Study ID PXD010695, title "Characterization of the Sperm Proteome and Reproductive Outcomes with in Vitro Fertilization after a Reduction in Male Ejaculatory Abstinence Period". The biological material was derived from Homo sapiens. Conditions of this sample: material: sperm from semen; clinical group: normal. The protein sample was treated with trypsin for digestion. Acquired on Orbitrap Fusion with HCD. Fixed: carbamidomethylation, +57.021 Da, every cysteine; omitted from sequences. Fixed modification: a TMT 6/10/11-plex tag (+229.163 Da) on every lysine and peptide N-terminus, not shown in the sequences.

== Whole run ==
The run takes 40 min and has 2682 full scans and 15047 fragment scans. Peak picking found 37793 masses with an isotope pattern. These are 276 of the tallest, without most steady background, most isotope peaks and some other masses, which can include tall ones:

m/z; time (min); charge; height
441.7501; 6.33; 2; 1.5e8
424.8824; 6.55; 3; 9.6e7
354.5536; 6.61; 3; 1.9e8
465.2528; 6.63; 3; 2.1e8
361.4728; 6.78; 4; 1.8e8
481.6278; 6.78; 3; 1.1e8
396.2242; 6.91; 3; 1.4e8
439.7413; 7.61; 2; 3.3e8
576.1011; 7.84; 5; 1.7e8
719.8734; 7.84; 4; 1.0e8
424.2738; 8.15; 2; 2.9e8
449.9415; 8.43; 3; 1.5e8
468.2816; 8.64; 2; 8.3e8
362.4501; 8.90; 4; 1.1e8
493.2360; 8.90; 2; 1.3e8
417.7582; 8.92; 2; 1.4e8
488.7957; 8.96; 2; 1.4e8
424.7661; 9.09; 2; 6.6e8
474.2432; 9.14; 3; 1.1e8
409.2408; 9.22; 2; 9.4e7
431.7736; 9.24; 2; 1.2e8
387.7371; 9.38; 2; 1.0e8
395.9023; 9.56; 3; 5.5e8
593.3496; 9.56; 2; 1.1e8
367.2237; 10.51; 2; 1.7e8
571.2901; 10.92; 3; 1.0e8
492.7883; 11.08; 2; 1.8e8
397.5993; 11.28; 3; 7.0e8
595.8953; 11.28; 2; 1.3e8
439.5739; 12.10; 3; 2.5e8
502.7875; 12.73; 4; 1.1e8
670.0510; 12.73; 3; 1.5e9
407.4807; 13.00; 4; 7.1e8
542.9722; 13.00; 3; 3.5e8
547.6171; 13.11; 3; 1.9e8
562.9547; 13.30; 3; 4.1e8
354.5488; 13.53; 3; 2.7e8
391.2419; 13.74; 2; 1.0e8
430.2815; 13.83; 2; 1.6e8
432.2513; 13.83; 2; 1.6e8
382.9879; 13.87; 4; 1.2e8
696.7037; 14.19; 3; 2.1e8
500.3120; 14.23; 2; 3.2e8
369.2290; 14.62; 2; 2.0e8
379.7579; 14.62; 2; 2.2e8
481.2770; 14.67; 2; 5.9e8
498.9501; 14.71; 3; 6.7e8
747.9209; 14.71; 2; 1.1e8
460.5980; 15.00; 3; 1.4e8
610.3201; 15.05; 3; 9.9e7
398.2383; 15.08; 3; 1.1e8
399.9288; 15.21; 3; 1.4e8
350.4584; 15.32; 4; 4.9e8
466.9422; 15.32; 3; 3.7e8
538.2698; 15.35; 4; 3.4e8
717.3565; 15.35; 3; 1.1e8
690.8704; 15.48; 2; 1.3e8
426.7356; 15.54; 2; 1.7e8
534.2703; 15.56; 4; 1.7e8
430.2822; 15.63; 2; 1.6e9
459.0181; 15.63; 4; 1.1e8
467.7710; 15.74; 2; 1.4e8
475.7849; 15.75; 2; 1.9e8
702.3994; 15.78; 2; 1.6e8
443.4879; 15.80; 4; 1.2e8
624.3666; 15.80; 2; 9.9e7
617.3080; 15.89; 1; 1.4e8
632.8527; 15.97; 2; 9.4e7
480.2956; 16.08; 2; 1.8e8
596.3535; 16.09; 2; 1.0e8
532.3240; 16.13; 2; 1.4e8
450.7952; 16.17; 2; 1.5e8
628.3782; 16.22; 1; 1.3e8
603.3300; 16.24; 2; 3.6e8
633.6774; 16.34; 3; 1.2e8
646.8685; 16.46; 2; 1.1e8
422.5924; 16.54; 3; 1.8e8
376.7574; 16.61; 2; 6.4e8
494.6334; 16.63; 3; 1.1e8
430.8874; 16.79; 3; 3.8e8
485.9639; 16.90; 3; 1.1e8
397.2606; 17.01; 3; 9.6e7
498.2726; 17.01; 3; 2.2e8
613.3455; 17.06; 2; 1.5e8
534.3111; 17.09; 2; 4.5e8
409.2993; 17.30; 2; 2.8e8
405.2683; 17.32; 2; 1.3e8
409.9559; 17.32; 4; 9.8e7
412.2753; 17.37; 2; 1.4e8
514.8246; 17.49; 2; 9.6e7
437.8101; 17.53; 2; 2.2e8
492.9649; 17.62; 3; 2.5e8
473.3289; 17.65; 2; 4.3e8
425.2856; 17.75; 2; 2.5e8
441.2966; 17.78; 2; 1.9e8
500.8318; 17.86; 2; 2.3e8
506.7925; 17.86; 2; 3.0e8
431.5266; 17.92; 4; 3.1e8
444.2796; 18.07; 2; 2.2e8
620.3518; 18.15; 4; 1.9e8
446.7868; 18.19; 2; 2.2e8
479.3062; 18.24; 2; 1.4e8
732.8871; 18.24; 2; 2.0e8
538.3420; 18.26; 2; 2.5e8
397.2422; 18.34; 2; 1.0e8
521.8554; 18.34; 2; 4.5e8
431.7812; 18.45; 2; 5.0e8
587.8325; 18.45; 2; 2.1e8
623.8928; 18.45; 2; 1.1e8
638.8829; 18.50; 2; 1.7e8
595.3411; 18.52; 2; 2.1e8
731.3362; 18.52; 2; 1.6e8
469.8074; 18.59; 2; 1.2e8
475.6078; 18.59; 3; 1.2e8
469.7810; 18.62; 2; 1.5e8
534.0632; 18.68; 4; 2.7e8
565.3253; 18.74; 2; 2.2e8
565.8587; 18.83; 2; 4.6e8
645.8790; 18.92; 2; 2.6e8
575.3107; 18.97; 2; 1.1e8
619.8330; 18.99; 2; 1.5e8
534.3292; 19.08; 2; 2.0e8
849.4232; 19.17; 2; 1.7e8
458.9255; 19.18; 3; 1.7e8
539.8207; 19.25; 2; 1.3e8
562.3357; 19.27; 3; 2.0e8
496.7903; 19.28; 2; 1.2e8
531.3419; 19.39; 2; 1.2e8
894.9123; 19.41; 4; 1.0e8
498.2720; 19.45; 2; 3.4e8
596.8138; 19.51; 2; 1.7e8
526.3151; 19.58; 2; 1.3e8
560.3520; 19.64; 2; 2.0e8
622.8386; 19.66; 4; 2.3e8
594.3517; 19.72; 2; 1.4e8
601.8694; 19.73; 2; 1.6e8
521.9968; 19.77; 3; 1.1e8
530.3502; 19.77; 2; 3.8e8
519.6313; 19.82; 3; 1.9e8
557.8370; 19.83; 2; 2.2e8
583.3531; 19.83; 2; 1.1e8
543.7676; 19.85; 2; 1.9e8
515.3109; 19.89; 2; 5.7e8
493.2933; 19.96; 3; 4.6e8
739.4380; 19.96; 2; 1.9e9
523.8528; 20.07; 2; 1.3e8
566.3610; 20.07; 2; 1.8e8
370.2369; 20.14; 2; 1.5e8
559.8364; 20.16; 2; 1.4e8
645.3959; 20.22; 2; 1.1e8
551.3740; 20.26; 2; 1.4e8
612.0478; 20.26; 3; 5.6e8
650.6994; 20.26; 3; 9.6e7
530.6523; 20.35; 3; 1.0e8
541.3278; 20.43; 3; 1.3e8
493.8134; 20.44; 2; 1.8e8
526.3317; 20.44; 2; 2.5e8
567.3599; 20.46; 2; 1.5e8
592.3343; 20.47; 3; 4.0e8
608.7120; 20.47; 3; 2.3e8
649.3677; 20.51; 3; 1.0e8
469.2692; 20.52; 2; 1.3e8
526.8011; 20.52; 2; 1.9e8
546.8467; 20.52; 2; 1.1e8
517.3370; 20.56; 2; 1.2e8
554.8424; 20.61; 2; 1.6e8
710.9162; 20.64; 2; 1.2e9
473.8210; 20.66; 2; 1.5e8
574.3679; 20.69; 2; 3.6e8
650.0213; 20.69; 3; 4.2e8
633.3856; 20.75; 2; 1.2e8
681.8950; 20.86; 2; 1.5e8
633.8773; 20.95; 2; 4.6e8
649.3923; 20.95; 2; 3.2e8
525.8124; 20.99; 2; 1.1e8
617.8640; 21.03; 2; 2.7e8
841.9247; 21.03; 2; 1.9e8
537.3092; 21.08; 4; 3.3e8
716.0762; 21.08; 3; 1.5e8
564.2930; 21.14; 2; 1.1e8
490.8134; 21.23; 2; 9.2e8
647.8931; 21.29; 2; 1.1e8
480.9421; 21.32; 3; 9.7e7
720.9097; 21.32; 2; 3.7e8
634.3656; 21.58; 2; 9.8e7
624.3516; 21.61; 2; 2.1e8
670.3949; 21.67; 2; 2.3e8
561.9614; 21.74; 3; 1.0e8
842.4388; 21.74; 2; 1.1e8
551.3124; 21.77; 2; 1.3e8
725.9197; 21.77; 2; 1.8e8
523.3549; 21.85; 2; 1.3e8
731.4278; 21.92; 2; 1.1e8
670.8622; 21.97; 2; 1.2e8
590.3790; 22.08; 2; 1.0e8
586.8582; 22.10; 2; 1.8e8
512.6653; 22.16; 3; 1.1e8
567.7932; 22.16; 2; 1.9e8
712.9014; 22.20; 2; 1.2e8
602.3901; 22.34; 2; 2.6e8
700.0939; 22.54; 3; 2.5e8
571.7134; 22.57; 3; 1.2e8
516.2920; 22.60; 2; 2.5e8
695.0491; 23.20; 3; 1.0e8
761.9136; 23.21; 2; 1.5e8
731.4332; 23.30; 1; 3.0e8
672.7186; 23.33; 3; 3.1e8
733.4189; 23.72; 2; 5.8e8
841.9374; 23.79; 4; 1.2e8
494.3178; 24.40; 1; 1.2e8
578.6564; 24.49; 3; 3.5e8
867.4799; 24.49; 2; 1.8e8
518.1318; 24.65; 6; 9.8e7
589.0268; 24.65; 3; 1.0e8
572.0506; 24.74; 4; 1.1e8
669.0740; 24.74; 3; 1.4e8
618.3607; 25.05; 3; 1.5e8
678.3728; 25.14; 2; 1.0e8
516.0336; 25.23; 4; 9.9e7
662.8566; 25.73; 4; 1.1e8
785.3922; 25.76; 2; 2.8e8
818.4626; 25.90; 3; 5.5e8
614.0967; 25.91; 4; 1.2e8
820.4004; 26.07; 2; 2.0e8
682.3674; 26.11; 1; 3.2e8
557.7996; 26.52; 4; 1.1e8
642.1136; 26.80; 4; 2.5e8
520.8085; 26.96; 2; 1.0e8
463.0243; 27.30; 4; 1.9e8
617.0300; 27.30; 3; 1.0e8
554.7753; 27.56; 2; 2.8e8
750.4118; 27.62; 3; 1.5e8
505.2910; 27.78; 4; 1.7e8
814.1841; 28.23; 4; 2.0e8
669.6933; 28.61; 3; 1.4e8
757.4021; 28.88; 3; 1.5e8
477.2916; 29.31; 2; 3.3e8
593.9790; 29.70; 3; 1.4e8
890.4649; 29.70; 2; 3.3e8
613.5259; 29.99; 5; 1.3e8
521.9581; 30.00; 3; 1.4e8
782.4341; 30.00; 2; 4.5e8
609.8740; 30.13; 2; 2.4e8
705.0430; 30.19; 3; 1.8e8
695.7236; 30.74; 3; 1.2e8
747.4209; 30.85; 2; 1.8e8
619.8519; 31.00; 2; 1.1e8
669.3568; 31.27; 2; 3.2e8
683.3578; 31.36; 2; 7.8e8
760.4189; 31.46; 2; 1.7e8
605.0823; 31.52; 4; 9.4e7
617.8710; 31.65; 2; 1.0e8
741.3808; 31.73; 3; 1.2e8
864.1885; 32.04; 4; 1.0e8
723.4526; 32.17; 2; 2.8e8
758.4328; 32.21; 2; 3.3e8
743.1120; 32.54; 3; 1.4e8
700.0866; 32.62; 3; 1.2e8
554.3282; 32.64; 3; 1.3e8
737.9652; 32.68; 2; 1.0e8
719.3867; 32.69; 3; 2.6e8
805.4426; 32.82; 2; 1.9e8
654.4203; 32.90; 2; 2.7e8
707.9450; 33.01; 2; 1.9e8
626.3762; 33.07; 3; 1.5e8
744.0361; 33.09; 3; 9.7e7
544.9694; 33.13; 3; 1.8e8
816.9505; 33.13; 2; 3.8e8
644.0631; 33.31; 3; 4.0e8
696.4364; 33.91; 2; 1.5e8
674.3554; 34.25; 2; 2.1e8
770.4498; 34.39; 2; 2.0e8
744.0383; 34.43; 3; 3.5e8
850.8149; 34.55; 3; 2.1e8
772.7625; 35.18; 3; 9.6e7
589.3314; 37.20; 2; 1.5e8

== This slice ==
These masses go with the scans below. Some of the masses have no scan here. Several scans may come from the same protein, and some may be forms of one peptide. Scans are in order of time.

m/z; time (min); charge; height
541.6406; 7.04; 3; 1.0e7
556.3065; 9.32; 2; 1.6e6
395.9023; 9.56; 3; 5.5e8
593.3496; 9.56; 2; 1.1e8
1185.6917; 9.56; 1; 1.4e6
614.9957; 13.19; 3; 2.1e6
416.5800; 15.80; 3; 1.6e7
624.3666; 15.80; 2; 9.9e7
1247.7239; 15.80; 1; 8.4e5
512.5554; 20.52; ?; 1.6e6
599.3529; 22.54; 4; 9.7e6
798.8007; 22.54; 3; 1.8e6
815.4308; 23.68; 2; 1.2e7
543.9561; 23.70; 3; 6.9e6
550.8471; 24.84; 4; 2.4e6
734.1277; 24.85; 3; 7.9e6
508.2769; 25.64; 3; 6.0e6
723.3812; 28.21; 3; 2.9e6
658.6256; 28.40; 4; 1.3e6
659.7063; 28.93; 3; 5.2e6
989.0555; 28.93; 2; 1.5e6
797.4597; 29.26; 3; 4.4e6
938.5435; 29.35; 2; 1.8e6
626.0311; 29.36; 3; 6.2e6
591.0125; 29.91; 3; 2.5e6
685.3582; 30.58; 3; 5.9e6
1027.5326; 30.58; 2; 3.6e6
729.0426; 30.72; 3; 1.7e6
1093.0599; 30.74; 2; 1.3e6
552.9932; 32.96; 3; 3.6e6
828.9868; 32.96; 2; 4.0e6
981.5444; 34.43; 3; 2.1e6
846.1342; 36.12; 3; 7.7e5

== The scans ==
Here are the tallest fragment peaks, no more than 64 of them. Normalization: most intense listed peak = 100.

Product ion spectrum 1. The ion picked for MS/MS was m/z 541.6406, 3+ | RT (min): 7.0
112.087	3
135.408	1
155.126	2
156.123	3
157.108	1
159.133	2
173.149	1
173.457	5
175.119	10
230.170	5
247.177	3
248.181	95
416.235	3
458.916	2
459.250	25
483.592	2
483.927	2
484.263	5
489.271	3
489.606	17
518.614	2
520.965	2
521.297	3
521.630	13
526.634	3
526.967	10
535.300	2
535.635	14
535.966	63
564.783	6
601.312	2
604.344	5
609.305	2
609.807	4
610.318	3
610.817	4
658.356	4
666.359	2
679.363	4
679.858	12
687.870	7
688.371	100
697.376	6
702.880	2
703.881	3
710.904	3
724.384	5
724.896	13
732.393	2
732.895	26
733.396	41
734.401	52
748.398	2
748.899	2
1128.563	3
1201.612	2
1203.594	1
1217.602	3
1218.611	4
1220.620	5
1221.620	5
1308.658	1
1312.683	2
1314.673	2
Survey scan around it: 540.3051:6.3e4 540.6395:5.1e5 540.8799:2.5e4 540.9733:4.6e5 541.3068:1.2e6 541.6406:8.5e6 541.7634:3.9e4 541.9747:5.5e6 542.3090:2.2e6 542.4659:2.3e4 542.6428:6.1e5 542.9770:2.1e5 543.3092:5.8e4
Matched peaks: none
Peptide matches: unidentified

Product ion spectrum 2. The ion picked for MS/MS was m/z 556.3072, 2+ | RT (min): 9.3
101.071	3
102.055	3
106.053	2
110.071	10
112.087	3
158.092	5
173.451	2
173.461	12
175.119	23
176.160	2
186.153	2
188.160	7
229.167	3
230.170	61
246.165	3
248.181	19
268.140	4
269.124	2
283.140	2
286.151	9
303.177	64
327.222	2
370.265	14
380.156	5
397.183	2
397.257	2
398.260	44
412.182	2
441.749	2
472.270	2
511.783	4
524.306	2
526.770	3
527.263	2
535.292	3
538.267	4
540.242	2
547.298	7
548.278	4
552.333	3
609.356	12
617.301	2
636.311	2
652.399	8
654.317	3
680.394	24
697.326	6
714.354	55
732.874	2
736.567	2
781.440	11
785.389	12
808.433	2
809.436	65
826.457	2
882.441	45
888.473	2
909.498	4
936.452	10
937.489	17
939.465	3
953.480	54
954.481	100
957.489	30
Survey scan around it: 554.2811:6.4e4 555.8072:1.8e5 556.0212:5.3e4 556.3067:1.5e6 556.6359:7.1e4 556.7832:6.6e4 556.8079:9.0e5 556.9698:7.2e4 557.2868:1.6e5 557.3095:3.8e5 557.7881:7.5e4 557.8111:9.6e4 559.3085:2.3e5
Matched peaks: y1 (175.119) | y2 (303.177) | y6 (617.301) | y7 (714.354) | y8 (785.389) | b1 (327.222) | b2 (398.260) | b4 (552.333) | b5 (609.356) | b6 (680.394) | b7 (809.436) | b8 (937.489) | y1-NH3 (158.092) | y2-NH3 (286.151) | y7-NH3 (697.326) | a2 (370.265) | a6 (652.399) | a7 (781.440) | a8 (909.498) | precursor-H2O++ (547.298) | APGG internal (283.140) | PGGAE internal (412.182) | PGGAEQ internal (540.242) | Q immonium (101.071) | E immonium (102.055) | R-NH3 immonium (112.087) | cleaved tag (230.170)
Peptide matches:
1. PAPGGAEQR [99%]
From: Endonuclease domain-containing 1 protein (ENDOD1, O94919)

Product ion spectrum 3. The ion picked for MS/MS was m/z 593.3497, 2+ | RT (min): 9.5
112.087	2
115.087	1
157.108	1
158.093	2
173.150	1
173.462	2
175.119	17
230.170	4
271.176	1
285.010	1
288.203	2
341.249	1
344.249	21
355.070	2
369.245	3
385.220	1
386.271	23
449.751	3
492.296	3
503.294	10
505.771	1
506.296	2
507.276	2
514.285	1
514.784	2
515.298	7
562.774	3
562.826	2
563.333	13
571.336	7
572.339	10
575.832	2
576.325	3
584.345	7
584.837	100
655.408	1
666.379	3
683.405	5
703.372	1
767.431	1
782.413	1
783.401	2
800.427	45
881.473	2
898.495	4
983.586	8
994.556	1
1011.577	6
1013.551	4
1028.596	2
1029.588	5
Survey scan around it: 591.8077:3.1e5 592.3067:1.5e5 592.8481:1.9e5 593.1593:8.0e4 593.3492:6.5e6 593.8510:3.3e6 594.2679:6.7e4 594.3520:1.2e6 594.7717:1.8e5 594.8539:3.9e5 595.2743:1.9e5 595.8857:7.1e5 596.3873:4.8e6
Matched peaks: y1 (175.119) | y2 (288.203) | y4 (503.294) | y6 (703.372) | y7 (800.427) | b1 (386.271) | b4 (683.405) | b6 (898.495) | b6++ (449.751) | b7 (1011.577) | b7++ (506.296) | y1-H2O (157.108) | y1-NH3 (158.093) | y2-NH3 (271.176) | y3-NH3 (385.220) | y7-H2O (782.413) | y7-NH3 (783.401) | b4-NH3 (666.379) | b5-NH3 (767.431) | b6-NH3 (881.473) | b7-NH3 (994.556) | a4 (655.408) | a7 (983.586) | precursor-H2O++ (584.345) | precursor-NH3++ (584.837) | R-NH3 immonium (112.087) | cleaved tag (230.170)
Peptide matches:
1. RPAETNLR [99%]
From: Glutamine synthetase (GLUL, P15104)

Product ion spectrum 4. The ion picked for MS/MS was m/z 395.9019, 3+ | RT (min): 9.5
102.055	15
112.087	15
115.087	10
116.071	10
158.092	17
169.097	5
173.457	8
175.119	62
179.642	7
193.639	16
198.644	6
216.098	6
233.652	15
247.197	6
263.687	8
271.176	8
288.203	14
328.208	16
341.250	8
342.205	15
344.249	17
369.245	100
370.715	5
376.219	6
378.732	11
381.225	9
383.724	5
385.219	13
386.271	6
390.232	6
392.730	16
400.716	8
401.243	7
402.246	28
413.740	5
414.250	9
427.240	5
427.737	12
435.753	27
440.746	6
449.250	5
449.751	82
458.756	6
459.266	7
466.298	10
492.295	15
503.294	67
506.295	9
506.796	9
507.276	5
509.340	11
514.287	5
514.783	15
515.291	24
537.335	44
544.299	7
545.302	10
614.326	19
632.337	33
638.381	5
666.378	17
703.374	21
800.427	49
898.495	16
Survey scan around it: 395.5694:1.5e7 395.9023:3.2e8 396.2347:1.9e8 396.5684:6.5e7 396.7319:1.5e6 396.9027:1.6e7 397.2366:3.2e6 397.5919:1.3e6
The same neutral mass as scan 3, in a different charge state and at about the same time. Recurring here: that scan's b6, b6++, b7++, y1, y2, y4, y6 and y7.
Matched peaks: y1 (175.119) | y2 (288.203) | y3 (402.246) | y4 (503.294) | y5 (632.337) | y6 (703.374) | y7 (800.427) | y7++ (400.716) | b1 (386.271) | b1++ (193.639) | b4++ (342.205) | b5++ (392.730) | b6 (898.495) | b6++ (449.751) | b7++ (506.295) | y1-NH3 (158.092) | y2-NH3 (271.176) | y3-NH3 (385.219) | y5-H2O (614.326) | b2-NH3 (466.298) | b2-NH3++ (233.652) | b3-NH3 (537.335) | b4-NH3 (666.378) | b5-H2O++ (383.724) | b6-H2O++ (440.746) | PA internal (169.097) | TN internal (216.098) | E immonium (102.055) | R-NH3 immonium (112.087) | b7++ M+1 (506.796)
Peptide matches:
1. RPAETNLR [99%]
From: Glutamine synthetase (GLUL, P15104)

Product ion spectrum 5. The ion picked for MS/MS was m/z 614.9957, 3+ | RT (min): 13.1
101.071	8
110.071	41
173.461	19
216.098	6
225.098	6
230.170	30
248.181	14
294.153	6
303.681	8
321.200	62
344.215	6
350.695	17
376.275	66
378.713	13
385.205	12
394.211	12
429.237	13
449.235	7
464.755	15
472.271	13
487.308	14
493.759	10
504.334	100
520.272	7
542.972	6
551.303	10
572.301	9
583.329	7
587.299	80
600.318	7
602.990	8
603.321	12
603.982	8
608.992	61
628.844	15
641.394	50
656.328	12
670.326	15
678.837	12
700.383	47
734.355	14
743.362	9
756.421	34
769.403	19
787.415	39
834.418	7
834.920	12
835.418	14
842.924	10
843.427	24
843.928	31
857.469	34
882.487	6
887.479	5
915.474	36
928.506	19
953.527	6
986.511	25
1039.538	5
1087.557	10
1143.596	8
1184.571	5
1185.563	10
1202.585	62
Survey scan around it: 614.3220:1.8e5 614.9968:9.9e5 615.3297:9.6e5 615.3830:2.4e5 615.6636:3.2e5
Matched peaks: y1 (376.275) | y2 (504.334) | y3 (641.394) | y3++ (321.200) | y4 (756.421) | y4++ (378.713) | y5 (857.469) | y5++ (429.237) | y6 (928.506) | y6++ (464.755) | y8 (1143.596) | y8++ (572.301) | y9++ (628.844) | b1 (344.215) | b2 (472.271) | b3 (587.299) | b4 (700.383) | b5 (787.415) | b6 (915.474) | b7 (986.511) | b8 (1087.557) | b9 (1202.585) | b10++ (670.326) | b11++ (734.355) | y2-NH3 (487.308) | y7-NH3 (1039.538) | y7-NH3++ (520.272) | b5-H2O (769.403) | b9-H2O (1184.571) | b9-NH3 (1185.563) | a6 (887.479) | precursor-H2O+++ (608.992) | SQ internal (216.098) | Q immonium (101.071) | H immonium (110.071) | cleaved tag (230.170)
Peptide matches:
1. NQDLSQATDHQK [99%]
From: Uncharacterized protein SPEM3 (SPEM3, A0A1B0GUW6)

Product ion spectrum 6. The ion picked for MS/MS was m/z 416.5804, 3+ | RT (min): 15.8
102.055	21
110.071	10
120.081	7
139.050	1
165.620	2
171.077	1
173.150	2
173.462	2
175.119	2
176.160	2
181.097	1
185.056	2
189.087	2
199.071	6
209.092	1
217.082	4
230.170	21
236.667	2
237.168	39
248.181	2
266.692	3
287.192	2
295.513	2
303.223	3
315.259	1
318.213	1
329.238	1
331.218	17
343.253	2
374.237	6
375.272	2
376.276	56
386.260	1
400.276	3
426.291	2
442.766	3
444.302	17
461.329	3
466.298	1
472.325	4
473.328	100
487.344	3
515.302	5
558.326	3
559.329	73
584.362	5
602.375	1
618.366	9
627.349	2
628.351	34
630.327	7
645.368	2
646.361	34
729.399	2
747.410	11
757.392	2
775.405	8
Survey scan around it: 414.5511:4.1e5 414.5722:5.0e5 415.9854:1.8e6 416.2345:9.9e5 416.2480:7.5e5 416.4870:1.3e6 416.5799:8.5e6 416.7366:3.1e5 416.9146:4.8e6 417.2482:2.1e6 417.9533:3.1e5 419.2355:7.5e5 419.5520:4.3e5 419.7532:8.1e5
Matched peaks: y1 (376.276) | y2 (473.328) | y2++ (237.168) | y3 (602.375) | b1 (331.218) | b2 (444.302) | b3 (559.329) | b4 (646.361) | b5 (775.405) | y3-H2O (584.362) | b2-H2O (426.291) | b4-H2O (628.351) | b5-H2O (757.392) | a1 (303.223) | a4 (618.366) | a5 (747.410) | SE-CO internal (189.087) | SE-H2O internal (199.071) | SE internal (217.082) | E immonium (102.055) | cleaved tag (230.170)
Peptide matches:
1. TLDSEPK [99%]
From: Glutamine synthetase (GLUL, P15104)

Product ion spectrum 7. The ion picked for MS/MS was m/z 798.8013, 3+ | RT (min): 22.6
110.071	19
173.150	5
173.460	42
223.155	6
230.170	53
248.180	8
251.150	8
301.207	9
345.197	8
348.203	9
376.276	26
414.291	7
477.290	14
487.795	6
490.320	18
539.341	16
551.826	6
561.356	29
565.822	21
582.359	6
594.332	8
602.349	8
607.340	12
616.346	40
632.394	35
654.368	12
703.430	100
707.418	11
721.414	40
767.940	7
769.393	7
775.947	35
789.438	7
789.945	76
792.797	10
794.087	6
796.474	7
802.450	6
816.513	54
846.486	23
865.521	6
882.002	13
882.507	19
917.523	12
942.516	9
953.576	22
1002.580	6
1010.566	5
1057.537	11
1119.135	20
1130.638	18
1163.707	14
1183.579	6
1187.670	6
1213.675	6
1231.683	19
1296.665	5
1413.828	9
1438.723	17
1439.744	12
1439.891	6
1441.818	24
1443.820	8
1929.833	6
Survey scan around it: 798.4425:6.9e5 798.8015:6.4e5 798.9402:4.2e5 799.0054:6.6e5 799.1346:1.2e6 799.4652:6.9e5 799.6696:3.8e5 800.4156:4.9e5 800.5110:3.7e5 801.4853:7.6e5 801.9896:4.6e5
Matched peaks: y1 (376.276) | y2 (490.320) | y3 (561.356) | y4 (632.394) | y5 (703.430) | y7 (953.576) | y7++ (477.290) | y9 (1163.707) | y9++ (582.359) | b1 (345.197) | b4 (1002.580) | b5 (1130.638) | b5++ (565.822) | b6 (1231.683) | b6++ (616.346) | b8 (1441.818) | b8++ (721.414) | b9++ (789.945) | b10++ (846.486) | b11++ (882.002) | b12++ (917.523) | b6-H2O (1213.675) | b6-H2O++ (607.340) | a8 (1413.828) | precursor-H2O+++ (792.797) | LH-CO internal (223.155) | LH internal (251.150) | PLH internal (348.203) | H immonium (110.071) | cleaved tag (230.170) | b11++ M+1 (882.507)
Peptide matches:
1. DKNWQTPLHIAAANK [98%]
From: Serine/threonine-protein phosphatase 6 regulatory ankyrin repeat subunit A (ANKRD28, O15084)

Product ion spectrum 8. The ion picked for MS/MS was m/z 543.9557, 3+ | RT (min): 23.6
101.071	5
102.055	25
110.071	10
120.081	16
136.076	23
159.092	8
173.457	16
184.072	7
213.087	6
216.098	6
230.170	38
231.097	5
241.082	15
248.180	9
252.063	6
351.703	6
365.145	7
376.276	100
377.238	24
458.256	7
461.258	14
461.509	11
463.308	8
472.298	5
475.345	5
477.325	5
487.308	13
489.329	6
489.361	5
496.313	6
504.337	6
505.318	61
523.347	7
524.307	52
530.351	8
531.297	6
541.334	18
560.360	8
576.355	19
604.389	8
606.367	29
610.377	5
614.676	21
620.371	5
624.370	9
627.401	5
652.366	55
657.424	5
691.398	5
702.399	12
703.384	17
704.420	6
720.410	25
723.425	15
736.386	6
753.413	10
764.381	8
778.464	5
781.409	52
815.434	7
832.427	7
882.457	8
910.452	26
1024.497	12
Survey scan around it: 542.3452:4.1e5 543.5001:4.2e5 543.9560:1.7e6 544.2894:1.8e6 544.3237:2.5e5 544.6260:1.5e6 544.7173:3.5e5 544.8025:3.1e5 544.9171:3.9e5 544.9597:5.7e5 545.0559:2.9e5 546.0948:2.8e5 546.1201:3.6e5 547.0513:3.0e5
Matched peaks: y1 (376.276) | y2 (505.318) | y3 (606.367) | y4 (720.410) | b1 (377.238) | b2 (524.307) | b3 (652.366) | b4 (781.409) | b5 (910.452) | b6 (1024.497) | y2-H2O (487.308) | y4-H2O (702.399) | y4-NH3 (703.384) | y4-H2O++ (351.703) | y5-NH3 (832.427) | b4-NH3 (764.381) | a2 (496.313) | a3 (624.370) | a4 (753.413) | a5 (882.457) | precursor++ (815.434) | TE-H2O internal (213.087) | NT internal (216.098) | TE internal (231.097) | Q immonium (101.071) | E immonium (102.055) | F immonium (120.081) | cleaved tag (230.170)
Peptide matches:
1. FFQEENTEK [99%]
From: 26S proteasome non-ATPase regulatory subunit 12 (PSMD12, O00232)

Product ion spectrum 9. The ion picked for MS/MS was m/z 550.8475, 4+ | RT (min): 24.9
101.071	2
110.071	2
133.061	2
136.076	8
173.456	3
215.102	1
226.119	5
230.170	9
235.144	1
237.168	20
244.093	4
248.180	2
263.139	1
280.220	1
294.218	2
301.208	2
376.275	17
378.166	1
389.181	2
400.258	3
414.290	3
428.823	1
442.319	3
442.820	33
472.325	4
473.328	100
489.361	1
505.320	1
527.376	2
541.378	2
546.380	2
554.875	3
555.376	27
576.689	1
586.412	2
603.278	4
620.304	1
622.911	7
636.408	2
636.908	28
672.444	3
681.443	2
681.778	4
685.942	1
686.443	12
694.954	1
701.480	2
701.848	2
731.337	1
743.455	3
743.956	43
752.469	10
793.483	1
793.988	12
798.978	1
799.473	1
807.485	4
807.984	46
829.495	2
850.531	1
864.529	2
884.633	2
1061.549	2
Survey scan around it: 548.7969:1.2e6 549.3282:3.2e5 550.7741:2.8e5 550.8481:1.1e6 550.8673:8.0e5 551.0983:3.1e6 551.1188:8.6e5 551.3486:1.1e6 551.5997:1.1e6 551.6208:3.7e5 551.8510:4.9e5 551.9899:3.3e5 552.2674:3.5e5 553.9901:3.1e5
Matched peaks: y1 (376.275) | y2 (473.328) | y2++ (237.168) | y3 (586.412) | y5 (829.495) | b1 (301.208) | b2 (414.290) | b3 (527.376) | b4 (884.633) | b4++ (442.820) | b6++ (555.376) | b7++ (636.908) | b8++ (686.443) | b9++ (743.956) | b10++ (807.984) | b11++ (864.529) | b10-H2O++ (798.978) | b10-NH3++ (799.473) | VD internal (215.102) | PQ internal (226.119) | YV-CO internal (235.144) | DQ internal (244.093) | YV internal (263.139) | YVD internal (378.166) | PQY internal (389.181) | PQYVD internal (603.278) | PQYVDQ internal (731.337) | Q immonium (101.071) | Y immonium (136.076) | cleaved tag (230.170)
Peptide matches:
1. AIIKPQYVDQIPK [99%]
From: ATP-binding cassette sub-family E member 1 (ABCE1, P61221)

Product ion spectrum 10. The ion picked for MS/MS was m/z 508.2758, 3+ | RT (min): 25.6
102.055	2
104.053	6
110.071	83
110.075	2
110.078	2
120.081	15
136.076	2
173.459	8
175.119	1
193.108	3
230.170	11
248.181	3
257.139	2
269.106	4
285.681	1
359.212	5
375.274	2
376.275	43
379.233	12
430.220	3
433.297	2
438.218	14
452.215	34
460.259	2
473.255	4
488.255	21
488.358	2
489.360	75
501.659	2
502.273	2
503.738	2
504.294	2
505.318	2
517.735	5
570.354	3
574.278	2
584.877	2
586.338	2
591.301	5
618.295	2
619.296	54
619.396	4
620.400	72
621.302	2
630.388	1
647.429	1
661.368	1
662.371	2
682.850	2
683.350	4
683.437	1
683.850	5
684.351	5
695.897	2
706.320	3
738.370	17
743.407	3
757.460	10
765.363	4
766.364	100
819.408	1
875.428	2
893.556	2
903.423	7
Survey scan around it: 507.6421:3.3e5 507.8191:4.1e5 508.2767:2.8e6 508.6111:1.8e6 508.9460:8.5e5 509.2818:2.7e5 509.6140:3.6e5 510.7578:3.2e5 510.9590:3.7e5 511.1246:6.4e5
Matched peaks: y1 (376.275) | y2 (489.360) | y3 (620.400) | y4 (757.460) | y4++ (379.233) | b1 (359.212) | b2 (488.255) | b3 (619.296) | b4 (766.364) | b5 (903.423) | b5++ (452.215) | b6++ (517.735) | b7++ (574.278) | a2 (460.259) | a3 (591.301) | a4 (738.370) | a5 (875.428) | precursor-H2O+++ (502.273) | HM internal (269.106) | E immonium (102.055) | M immonium (104.053) | H immonium (110.071) | F immonium (120.081) | cleaved tag (230.170)
Peptide matches:
1. EEMFHMLK [99%]
From: Calaxin (CLXN, Q9HAE3)

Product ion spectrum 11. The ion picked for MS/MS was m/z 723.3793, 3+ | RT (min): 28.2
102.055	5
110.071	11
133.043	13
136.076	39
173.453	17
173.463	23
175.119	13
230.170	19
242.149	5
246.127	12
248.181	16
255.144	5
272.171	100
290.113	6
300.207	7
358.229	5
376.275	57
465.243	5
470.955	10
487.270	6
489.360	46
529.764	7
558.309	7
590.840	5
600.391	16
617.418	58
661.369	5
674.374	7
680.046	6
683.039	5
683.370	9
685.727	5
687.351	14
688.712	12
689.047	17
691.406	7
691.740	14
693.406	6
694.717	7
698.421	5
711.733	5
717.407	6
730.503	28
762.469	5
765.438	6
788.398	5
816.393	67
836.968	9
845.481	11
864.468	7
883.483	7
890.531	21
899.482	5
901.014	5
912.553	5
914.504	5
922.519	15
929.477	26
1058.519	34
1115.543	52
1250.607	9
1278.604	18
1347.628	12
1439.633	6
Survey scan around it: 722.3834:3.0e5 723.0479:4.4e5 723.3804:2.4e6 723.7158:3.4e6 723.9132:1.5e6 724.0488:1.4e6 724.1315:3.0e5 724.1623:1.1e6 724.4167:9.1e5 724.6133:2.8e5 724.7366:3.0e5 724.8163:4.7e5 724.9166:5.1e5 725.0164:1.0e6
Matched peaks: y1 (376.275) | y2 (489.360) | y3 (617.418) | y4 (730.503) | y5 (890.531) | b1 (358.229) | b2 (487.270) | b3 (558.309) | b4 (687.351) | b5 (816.393) | b6 (929.477) | b7 (1058.519) | b8 (1115.543) | b9 (1278.604) | y3-NH3 (600.391) | a5 (788.398) | a9 (1250.607) | IQ internal (242.149) | E immonium (102.055) | C(cam) immonium (133.043) | Y immonium (136.076) | cleaved tag (230.170)
Peptide matches:
1. QEAEELEGYCIQLK [99%]
From: Testis-specific serine kinase substrate (TSKS, Q9UJT2)

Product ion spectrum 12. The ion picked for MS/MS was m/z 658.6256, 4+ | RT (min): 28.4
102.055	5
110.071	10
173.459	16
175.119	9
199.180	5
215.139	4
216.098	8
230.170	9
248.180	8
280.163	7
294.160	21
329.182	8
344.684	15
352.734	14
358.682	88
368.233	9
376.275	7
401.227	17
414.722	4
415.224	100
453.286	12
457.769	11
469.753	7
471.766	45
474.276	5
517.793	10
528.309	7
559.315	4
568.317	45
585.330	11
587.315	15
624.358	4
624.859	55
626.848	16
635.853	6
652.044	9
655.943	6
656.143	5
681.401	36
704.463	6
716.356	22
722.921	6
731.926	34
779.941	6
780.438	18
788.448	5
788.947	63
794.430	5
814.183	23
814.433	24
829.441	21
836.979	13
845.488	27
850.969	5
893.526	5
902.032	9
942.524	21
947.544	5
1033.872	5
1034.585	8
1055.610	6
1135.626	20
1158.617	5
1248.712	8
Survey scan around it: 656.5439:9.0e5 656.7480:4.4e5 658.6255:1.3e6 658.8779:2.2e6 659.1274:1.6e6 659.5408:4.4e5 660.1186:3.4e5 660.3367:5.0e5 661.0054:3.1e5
Matched peaks: y1 (175.119) | y4 (704.463) | y4++ (352.734) | y7 (947.544) | y7++ (474.276) | y8 (1034.585) | y8++ (517.793) | y9 (1135.626) | y9++ (568.317) | y10 (1248.712) | y10++ (624.859) | y11++ (681.401) | y12++ (731.926) | y13++ (788.947) | y14++ (845.488) | y15++ (902.032) | b3 (587.315) | b3++ (294.160) | b4 (716.356) | b4++ (358.682) | b5 (829.441) | b5++ (415.224) | b6 (942.524) | b6++ (471.766) | b7 (1055.610) | b7++ (528.309) | b8++ (585.330) | b9++ (635.853) | y12-H2O++ (722.921) | y13-H2O++ (779.941) | y13-NH3++ (780.438) | y14-NH3++ (836.979) | y15-NH3++ (893.526) | b9-H2O++ (626.848) | a3 (559.315) | TL internal (215.139) | NT internal (216.098) | INT internal (329.182) | E immonium (102.055) | H immonium (110.071) | cleaved tag (230.170)
Peptide matches:
1. YGHELLINTLITSGADTAKR [99%]
From: Serine/threonine-protein phosphatase 6 regulatory ankyrin repeat subunit A (ANKRD28, O15084)

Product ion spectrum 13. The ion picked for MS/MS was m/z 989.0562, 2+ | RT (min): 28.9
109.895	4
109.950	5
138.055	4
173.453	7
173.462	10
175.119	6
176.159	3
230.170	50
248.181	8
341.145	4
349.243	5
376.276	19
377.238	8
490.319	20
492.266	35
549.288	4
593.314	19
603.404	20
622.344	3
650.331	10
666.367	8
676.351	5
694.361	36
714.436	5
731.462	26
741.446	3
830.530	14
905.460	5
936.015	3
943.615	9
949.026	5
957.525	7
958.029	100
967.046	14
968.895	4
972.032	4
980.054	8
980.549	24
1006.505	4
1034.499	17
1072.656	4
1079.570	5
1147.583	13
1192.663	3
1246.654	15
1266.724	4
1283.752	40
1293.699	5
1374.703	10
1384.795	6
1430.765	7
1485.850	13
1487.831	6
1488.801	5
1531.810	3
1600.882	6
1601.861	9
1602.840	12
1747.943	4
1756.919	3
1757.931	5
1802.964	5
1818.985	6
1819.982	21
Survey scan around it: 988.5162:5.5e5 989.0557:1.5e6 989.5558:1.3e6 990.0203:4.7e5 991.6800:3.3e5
Matched peaks: y1 (376.276) | y2 (490.319) | y3 (603.404) | y4 (731.462) | y5 (830.530) | y6 (943.615) | y7 (1072.656) | y9 (1283.752) | y10 (1384.795) | y11 (1485.850) | y12 (1600.882) | b1 (377.238) | b2 (492.266) | b3 (593.314) | b4 (694.361) | b6 (905.460) | b7 (1034.499) | b8 (1147.583) | b9 (1246.654) | b10 (1374.703) | y4-NH3 (714.436) | y9-NH3 (1266.724) | b4-H2O (676.351) | a1 (349.243) | a4 (666.367) | a7 (1006.505) | precursor-H2O++ (980.054) | precursor-NH3++ (980.549) | PNE internal (341.145) | cleaved tag (230.170)
Peptide matches:
1. FDTTPNELVQLNK [99%]
From: Oxidation resistance protein 1 (OXR1, Q8N573)

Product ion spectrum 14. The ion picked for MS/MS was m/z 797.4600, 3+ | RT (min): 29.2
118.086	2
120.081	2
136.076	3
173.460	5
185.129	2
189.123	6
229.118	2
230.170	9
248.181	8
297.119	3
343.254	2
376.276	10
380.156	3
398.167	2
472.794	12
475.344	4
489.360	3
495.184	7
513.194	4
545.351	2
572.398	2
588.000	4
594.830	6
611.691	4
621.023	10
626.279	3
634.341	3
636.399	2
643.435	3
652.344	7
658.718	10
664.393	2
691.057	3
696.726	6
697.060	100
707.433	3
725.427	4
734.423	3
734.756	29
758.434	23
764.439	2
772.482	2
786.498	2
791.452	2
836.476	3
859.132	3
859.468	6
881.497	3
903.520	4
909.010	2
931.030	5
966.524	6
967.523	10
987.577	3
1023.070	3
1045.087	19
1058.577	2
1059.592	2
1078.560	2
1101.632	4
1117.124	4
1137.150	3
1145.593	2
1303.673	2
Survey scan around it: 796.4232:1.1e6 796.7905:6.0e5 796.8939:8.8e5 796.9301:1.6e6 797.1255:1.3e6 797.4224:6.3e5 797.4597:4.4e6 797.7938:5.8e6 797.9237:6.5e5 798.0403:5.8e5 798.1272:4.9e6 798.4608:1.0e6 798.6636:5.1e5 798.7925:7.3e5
Matched peaks: none
Peptide matches: no confident match

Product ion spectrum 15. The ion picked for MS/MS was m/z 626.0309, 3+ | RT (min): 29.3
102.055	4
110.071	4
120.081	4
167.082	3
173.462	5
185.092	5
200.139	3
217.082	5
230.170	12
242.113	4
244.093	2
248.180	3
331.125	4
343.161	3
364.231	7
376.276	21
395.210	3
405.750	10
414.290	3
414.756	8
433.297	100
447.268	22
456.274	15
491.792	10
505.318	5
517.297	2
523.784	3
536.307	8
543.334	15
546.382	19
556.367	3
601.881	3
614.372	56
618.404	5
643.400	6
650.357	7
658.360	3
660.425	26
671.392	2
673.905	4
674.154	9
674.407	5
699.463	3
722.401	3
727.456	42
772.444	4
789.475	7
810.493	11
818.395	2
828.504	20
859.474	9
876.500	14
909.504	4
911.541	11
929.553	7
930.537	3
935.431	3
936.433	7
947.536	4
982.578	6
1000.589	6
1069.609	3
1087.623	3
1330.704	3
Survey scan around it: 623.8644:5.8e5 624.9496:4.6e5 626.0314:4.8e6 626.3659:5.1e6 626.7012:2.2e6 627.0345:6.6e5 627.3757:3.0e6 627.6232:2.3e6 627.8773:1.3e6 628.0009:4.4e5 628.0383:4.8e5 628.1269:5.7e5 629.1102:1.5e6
Matched peaks: y1 (376.276) | y2 (433.297) | y3 (546.382) | y4 (660.425) | y6 (876.500) | y7 (947.536) | b2 (414.290) | b3 (543.334) | b4 (614.372) | b5 (727.456) | b6 (828.504) | b7 (929.553) | b8 (1000.589) | b9 (1087.623) | b11 (1330.704) | y4-NH3 (643.400) | y5-NH3 (772.444) | y6-NH3 (859.474) | b6-H2O (810.493) | b7-H2O (911.541) | b8-H2O (982.578) | b9-H2O (1069.609) | a5 (699.463) | SE internal (217.082) | EN internal (244.093) | SEN internal (331.125) | E immonium (102.055) | cleaved tag (230.170)
Peptide matches:
1. ALEAITTASENIGK [99%]
From: Cilia- and flagella-associated protein 69 (CFAP69, A5D8W1)

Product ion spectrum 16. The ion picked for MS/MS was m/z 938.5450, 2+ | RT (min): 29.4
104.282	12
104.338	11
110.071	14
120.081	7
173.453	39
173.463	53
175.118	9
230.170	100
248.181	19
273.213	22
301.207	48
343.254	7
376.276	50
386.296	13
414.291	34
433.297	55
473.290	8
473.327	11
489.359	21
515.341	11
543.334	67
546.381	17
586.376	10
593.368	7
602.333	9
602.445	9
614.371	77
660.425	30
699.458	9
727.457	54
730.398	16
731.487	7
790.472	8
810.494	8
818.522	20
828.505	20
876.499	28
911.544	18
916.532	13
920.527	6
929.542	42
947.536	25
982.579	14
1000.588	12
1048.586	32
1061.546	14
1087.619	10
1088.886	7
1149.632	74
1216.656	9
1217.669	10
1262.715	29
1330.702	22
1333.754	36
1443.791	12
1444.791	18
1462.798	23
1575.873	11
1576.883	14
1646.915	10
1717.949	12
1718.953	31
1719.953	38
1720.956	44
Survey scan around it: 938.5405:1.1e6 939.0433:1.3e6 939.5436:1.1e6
The same neutral mass as scan 15, in a different charge state and at about the same time. Recurring here: scan 15's b9, b11, y1, y2, y3, y4, y6 and y7.
Matched peaks: y1 (376.276) | y2 (433.297) | y3 (546.381) | y4 (660.425) | y6 (876.499) | y7 (947.536) | y8 (1048.586) | y9 (1149.632) | y10 (1262.715) | y11 (1333.754) | y12 (1462.798) | y13 (1575.873) | b1 (301.207) | b2 (414.291) | b3 (543.334) | b4 (614.371) | b5 (727.457) | b6 (828.505) | b7 (929.542) | b8 (1000.588) | b9 (1087.619) | b10 (1216.656) | b11 (1330.702) | b12 (1443.791) | y12-H2O (1444.791) | b6-H2O (810.494) | b7-H2O (911.544) | b8-H2O (982.579) | a1 (273.213) | a2 (386.296) | a3 (515.341) | a4 (586.376) | a5 (699.458) | cleaved tag (230.170) | b10 M+1 (1217.669) | y13 M+1 (1576.883)
Peptide matches:
1. ALEAITTASENIGK [99%]
From: Cilia- and flagella-associated protein 69 (CFAP69, A5D8W1)

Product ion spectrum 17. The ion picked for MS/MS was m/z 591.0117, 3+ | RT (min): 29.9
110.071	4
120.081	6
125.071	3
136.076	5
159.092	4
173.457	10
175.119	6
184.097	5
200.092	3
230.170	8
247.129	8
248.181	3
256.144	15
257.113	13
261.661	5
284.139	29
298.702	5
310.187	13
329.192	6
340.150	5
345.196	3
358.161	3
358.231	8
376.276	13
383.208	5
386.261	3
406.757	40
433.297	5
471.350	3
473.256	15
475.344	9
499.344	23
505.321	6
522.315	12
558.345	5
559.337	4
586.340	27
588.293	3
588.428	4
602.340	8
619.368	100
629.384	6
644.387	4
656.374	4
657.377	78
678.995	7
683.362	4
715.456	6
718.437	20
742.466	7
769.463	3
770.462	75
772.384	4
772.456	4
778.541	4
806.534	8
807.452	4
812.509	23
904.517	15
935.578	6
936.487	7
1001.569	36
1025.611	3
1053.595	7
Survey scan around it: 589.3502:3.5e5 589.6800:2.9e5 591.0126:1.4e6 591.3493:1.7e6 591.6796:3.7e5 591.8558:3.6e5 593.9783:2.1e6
Matched peaks: y1 (175.119) | y4 (522.315) | y4++ (261.661) | y5 (619.368) | y5++ (310.187) | y6 (718.437) | y7 (904.517) | y8 (1001.569) | b1 (345.196) | b2 (473.256) | b3 (586.340) | b4 (657.377) | b5 (770.462) | b7 (1053.595) | y5-NH3 (602.340) | a3 (558.345) | a4 (629.384) | a5 (742.466) | PW-CO internal (256.144) | PW internal (284.139) | PWV internal (383.208) | H immonium (110.071) | W immonium (159.092) | cleaved tag (230.170)
Peptide matches:
1. DQLALPWVPPHLR [99%]
From: Coiled-coil domain-containing protein 22 (CCDC22, O60826)

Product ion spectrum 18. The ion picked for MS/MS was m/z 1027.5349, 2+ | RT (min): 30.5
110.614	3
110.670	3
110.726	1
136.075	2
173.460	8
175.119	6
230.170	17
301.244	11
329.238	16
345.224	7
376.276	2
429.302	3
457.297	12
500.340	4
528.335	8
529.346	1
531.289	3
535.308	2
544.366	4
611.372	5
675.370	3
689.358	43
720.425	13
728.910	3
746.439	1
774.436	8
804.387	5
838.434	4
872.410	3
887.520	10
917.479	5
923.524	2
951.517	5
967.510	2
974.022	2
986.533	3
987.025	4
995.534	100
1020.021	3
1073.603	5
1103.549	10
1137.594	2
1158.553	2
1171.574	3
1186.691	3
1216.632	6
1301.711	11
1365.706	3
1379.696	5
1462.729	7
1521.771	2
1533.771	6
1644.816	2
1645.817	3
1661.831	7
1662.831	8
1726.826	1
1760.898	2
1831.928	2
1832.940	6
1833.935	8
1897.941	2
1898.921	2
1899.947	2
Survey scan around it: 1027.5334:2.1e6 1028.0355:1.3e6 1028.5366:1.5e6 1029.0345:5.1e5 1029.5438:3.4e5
Matched peaks: y1 (175.119) | y3 (345.224) | y5 (531.289) | y7 (689.358) | y8 (804.387) | y10 (1103.549) | y11 (1216.632) | y12 (1379.696) | b1 (329.238) | b2 (457.297) | b3 (528.335) | b4 (675.370) | b5 (838.434) | b6 (951.517) | b7 (1137.594) | b9 (1365.706) | y13-CH4SO (1462.729) | y14-CH4SO (1533.771) | y15-CH4SO (1661.831) | b4-CH4SO (611.372) | b5-CH4SO (774.436) | b6-CH4SO (887.520) | b7-CH4SO (1073.603) | b9-CH4SO (1301.711) | a1 (301.244) | a2 (429.302) | a3 (500.340) | a6 (923.524) | precursor-CH4SO++ (995.534) | Y immonium (136.075) | cleaved tag (230.170) | y15-CH4SO M+1 (1662.831)
Peptide matches:
1. VQAM(+15.99)YIWIDGTGEGLR [99%]
From: Glutamine synthetase (GLUL, P15104)

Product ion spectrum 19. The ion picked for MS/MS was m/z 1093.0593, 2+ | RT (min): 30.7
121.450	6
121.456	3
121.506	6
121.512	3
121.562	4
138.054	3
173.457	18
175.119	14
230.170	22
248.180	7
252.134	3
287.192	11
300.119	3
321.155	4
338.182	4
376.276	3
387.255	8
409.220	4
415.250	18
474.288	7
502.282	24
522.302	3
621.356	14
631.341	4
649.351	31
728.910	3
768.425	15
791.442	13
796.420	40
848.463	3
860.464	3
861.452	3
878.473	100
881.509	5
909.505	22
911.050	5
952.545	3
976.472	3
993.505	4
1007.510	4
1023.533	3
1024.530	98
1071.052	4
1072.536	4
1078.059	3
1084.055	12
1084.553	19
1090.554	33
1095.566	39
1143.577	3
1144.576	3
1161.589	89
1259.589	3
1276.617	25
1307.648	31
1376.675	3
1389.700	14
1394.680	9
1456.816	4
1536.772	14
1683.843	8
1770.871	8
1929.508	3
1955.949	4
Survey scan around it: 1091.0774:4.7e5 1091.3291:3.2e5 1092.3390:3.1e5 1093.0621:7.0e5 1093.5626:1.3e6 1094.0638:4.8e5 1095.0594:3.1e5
Matched peaks: y1 (175.119) | y2 (338.182) | y3 (409.220) | y4 (522.302) | y7 (791.442) | y8 (878.473) | y9 (993.505) | y10 (1090.554) | y11 (1161.589) | y12 (1276.617) | y13 (1389.700) | y14 (1536.772) | y15 (1683.843) | y16 (1770.871) | b1 (287.192) | b2 (415.250) | b3 (502.282) | b4 (649.351) | b5 (796.420) | b6 (909.505) | b7 (1024.530) | b8 (1095.566) | b10 (1307.648) | b11 (1394.680) | y2-NH3 (321.155) | y8-H2O (860.464) | y8-NH3 (861.452) | y9-NH3 (976.472) | y10-H2O (1072.536) | y11-H2O (1143.577) | y12-NH3 (1259.589) | b4-H2O (631.341) | b7-NH3 (1007.510) | b11-H2O (1376.675) | a2 (387.255) | a3 (474.288) | a4 (621.356) | a5 (768.425) | a6 (881.509) | precursor-H2O++ (1084.055) | precursor-NH3++ (1084.553) | PDS internal (300.119) | cleaved tag (230.170) | y11-H2O M+1 (1144.576)
Peptide matches:
1. GQSFFIDAPDSPATLAYR [99%]
From: Cytosolic Fe-S cluster assembly factor NUBP1 (NUBP1, P53384)

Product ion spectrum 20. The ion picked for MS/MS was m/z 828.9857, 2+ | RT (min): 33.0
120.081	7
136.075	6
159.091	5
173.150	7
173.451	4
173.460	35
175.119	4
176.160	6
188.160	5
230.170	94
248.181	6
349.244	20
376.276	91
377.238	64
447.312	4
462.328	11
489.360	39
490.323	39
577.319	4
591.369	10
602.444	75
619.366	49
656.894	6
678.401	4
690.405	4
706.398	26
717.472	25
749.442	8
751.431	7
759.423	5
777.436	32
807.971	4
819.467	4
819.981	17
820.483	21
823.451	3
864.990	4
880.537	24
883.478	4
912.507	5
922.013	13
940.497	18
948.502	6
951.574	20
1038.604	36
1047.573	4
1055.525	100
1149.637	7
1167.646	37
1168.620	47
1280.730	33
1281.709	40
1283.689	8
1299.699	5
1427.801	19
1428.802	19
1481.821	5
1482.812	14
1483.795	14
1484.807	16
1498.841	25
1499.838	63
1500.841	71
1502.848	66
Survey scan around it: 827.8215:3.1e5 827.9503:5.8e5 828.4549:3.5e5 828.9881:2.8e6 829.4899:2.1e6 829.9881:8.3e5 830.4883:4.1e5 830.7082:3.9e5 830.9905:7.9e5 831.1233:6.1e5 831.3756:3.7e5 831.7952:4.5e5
Matched peaks: y1 (376.276) | y2 (489.360) | y3 (602.444) | y4 (717.472) | y5 (880.537) | y6 (951.574) | y7 (1038.604) | y8 (1167.646) | y9 (1280.730) | b1 (377.238) | b2 (490.323) | b3 (619.366) | b4 (706.398) | b5 (777.436) | b6 (940.497) | b7 (1055.525) | b8 (1168.620) | y8-H2O (1149.637) | b5-H2O (759.423) | a1 (349.244) | a2 (462.328) | a3 (591.369) | a4 (678.401) | a5 (749.442) | a6 (912.507) | precursor-H2O++ (819.981) | F immonium (120.081) | Y immonium (136.075) | cleaved tag (230.170) | precursor-H2O++ M+1 (820.483)
Peptide matches:
1. FIESAYDIIK [99%]
From: Cilia- and flagella-associated protein 69 (CFAP69, A5D8W1)

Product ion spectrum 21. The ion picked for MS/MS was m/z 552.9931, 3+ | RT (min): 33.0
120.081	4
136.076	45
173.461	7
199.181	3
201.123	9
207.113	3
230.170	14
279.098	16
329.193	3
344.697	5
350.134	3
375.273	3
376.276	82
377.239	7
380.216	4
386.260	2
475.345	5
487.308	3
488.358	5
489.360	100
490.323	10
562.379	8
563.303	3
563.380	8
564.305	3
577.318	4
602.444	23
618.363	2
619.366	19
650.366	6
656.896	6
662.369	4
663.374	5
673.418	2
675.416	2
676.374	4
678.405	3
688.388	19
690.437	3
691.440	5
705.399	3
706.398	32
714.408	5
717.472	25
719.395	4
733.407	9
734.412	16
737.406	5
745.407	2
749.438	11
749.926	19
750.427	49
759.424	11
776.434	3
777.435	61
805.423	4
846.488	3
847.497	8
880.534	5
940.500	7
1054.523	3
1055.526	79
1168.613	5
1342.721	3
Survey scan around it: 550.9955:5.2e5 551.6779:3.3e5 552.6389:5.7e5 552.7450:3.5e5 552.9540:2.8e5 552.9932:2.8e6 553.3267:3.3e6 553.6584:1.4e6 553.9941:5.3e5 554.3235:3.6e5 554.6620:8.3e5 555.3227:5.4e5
The same neutral mass as scan 20, in a different charge state and at about the same time. The peaks in common include scan 20's b6, b7, b8, y1, y2, y3, y4 and y5.
Matched peaks: y1 (376.276) | y2 (489.360) | y3 (602.444) | y4 (717.472) | y5 (880.534) | b1 (377.239) | b2 (490.323) | b3 (619.366) | b4 (706.398) | b5 (777.435) | b6 (940.500) | b7 (1055.526) | b8 (1168.613) | b4-H2O (688.388) | b5-H2O (759.424) | a4 (678.405) | a5 (749.438) | YD internal (279.098) | AYD internal (350.134) | F immonium (120.081) | Y immonium (136.076) | cleaved tag (230.170)
Peptide matches:
1. FIESAYDIIK [99%]
From: Cilia- and flagella-associated protein 69 (CFAP69, A5D8W1)

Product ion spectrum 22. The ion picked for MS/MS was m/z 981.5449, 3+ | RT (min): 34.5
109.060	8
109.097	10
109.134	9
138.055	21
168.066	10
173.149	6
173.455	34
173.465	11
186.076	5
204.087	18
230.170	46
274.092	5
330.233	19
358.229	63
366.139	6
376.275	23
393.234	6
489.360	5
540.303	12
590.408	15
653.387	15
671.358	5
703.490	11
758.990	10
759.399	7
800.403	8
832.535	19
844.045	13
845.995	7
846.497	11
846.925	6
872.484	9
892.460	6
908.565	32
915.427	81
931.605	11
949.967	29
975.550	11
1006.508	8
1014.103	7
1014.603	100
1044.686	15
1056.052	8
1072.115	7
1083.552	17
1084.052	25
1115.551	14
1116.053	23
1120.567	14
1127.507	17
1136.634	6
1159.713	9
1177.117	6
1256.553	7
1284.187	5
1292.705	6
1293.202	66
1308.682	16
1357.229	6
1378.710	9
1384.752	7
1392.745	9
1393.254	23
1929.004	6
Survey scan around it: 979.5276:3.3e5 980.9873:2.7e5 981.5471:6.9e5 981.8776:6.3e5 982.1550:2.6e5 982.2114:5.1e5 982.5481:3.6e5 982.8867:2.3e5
Matched peaks: y1 (376.275) | y2 (489.360) | y3 (590.408) | y4 (703.490) | y5 (832.535) | y6 (931.605) | y7 (1044.686) | y8 (1159.713) | y9++ (758.990) | y11++ (844.045) | y12++ (908.565) | y14++ (1014.603) | y15++ (1072.115) | y16++ (1136.634) | y19++ (1293.202) | b1 (358.229) | b4 (671.358) | b5 (800.403) | b6 (915.427) | b8 (1127.507) | b9 (1256.553) | b12++ (892.460) | b13++ (949.967) | b14++ (1006.508) | b15++ (1056.052) | b16++ (1120.567) | b17++ (1177.117) | b19++ (1284.187) | a1 (330.233) | precursor-H2O+++ (975.550) | cleaved tag (230.170)
Peptide matches:
1. QPSEEDPDEGIKDLVEITLK [99%]
From: Calaxin (CLXN, Q9HAE3)

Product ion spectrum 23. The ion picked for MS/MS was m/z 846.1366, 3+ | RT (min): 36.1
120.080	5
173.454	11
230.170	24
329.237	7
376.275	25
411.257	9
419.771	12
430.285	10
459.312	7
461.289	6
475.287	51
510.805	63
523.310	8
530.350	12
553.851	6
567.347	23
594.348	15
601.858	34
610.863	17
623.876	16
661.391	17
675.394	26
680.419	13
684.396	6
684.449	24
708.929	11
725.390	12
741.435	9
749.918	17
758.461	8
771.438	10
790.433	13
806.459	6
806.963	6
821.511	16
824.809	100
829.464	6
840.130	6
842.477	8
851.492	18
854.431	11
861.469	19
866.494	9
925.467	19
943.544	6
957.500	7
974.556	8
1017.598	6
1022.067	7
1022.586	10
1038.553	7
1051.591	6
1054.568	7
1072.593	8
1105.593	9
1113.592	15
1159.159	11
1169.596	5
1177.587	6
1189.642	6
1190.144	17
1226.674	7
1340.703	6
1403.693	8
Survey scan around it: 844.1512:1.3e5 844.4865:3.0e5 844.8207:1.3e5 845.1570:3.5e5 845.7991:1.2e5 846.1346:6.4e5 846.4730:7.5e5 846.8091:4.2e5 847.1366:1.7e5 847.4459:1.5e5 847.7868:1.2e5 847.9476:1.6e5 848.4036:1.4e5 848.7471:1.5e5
Matched peaks: y1 (376.275) | y2 (523.310) | y3 (594.348) | y4 (725.390) | y5 (854.431) | y6 (925.467) | y7 (1038.553) | y8 (1169.596) | y10 (1403.693) | b4 (684.449) | b5 (821.511) | b5++ (411.257) | b6++ (475.287) | b7++ (510.805) | b8++ (567.347) | b9++ (610.863) | b10++ (684.396) | b11++ (749.918) | b12++ (806.459) | y2-CH4SO (459.312) | y3-CH4SO (530.350) | y4-CH4SO (661.391) | y5-CH4SO (790.433) | y6-CH4SO (861.469) | y7-CH4SO (974.556) | y8-CH4SO (1105.593) | b9-H2O++ (601.858) | b10-H2O++ (675.394) | precursor-H2O+++ (840.130) | F immonium (120.080) | cleaved tag (230.170) | b12++ M+1 (806.963)
Peptide matches:
1. LLVEHQAISFMLAEMAM(+15.99)K [90%]
From: Medium-chain specific acyl-CoA dehydrogenase, mitochondrial (ACADM, P11310)

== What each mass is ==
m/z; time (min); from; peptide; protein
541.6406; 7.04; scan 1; not assigned; -
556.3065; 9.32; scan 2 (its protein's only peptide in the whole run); PAPGGAEQR; ENDOD1 (rests on one peptide)
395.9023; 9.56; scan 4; RPAETNLR; GLUL
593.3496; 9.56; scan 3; RPAETNLR; GLUL
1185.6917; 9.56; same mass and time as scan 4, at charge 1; RPAETNLR; GLUL
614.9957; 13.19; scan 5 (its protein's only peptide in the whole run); NQDLSQATDHQK; SPEM3 (rests on one peptide)
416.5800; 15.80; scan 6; TLDSEPK; GLUL
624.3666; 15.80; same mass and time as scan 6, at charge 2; TLDSEPK; GLUL
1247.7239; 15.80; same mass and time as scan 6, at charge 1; TLDSEPK; GLUL
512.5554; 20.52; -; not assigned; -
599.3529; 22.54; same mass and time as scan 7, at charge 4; DKNWQTPLHIAAANK; ANKRD28
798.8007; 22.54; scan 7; DKNWQTPLHIAAANK; ANKRD28
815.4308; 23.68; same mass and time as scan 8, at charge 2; FFQEENTEK; PSMD12
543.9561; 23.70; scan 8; FFQEENTEK; PSMD12
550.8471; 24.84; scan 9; AIIKPQYVDQIPK; ABCE1
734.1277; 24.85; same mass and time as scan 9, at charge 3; AIIKPQYVDQIPK; ABCE1
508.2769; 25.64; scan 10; EEMFHMLK; CLXN
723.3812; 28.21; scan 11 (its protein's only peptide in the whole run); QEAEELEGYCIQLK; TSKS (rests on one peptide)
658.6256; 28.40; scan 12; YGHELLINTLITSGADTAKR; ANKRD28
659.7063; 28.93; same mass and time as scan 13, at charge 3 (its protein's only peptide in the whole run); FDTTPNELVQLNK; OXR1 (rests on one peptide)
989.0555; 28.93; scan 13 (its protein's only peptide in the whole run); FDTTPNELVQLNK; OXR1 (rests on one peptide)
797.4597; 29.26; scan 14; not assigned; -
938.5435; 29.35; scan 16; ALEAITTASENIGK; CFAP69
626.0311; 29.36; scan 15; ALEAITTASENIGK; CFAP69
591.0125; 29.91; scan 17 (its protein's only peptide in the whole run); DQLALPWVPPHLR; CCDC22 (rests on one peptide)
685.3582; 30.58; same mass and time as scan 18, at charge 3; VQAM(+15.99)YIWIDGTGEGLR; GLUL
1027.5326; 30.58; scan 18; VQAM(+15.99)YIWIDGTGEGLR; GLUL
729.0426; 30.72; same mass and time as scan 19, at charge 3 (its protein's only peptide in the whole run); GQSFFIDAPDSPATLAYR; NUBP1 (rests on one peptide)
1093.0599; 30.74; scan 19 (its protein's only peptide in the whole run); GQSFFIDAPDSPATLAYR; NUBP1 (rests on one peptide)
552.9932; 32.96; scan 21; FIESAYDIIK; CFAP69
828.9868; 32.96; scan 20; FIESAYDIIK; CFAP69
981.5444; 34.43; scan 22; QPSEEDPDEGIKDLVEITLK; CLXN
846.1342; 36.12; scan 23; LLVEHQAISFMLAEMAM(+15.99)K; ACADM

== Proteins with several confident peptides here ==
- Scans 3, 4, 6 and 18: 3 peptides of Glutamine synthetase (GLUL, P15104). These scans cover residues 26-41, 46-52 and 107-114 of its 373 residues.
- Scans 7 and 12: 2 peptides of Serine/threonine-protein phosphatase 6 regulatory ankyrin repeat subunit A (ANKRD28, O15084). These scans cover residues 104-118 and 349-368 of its 1053 residues.
- Scans 10 and 22: 2 peptides of Calaxin (CLXN, Q9HAE3). These scans cover residues 123-130 and 136-155 of its 211 residues.
- Scans 15, 16, 20 and 21: 2 peptides of Cilia- and flagella-associated protein 69 (CFAP69, A5D8W1). These scans cover residues 107-116 and 781-794 of its 941 residues.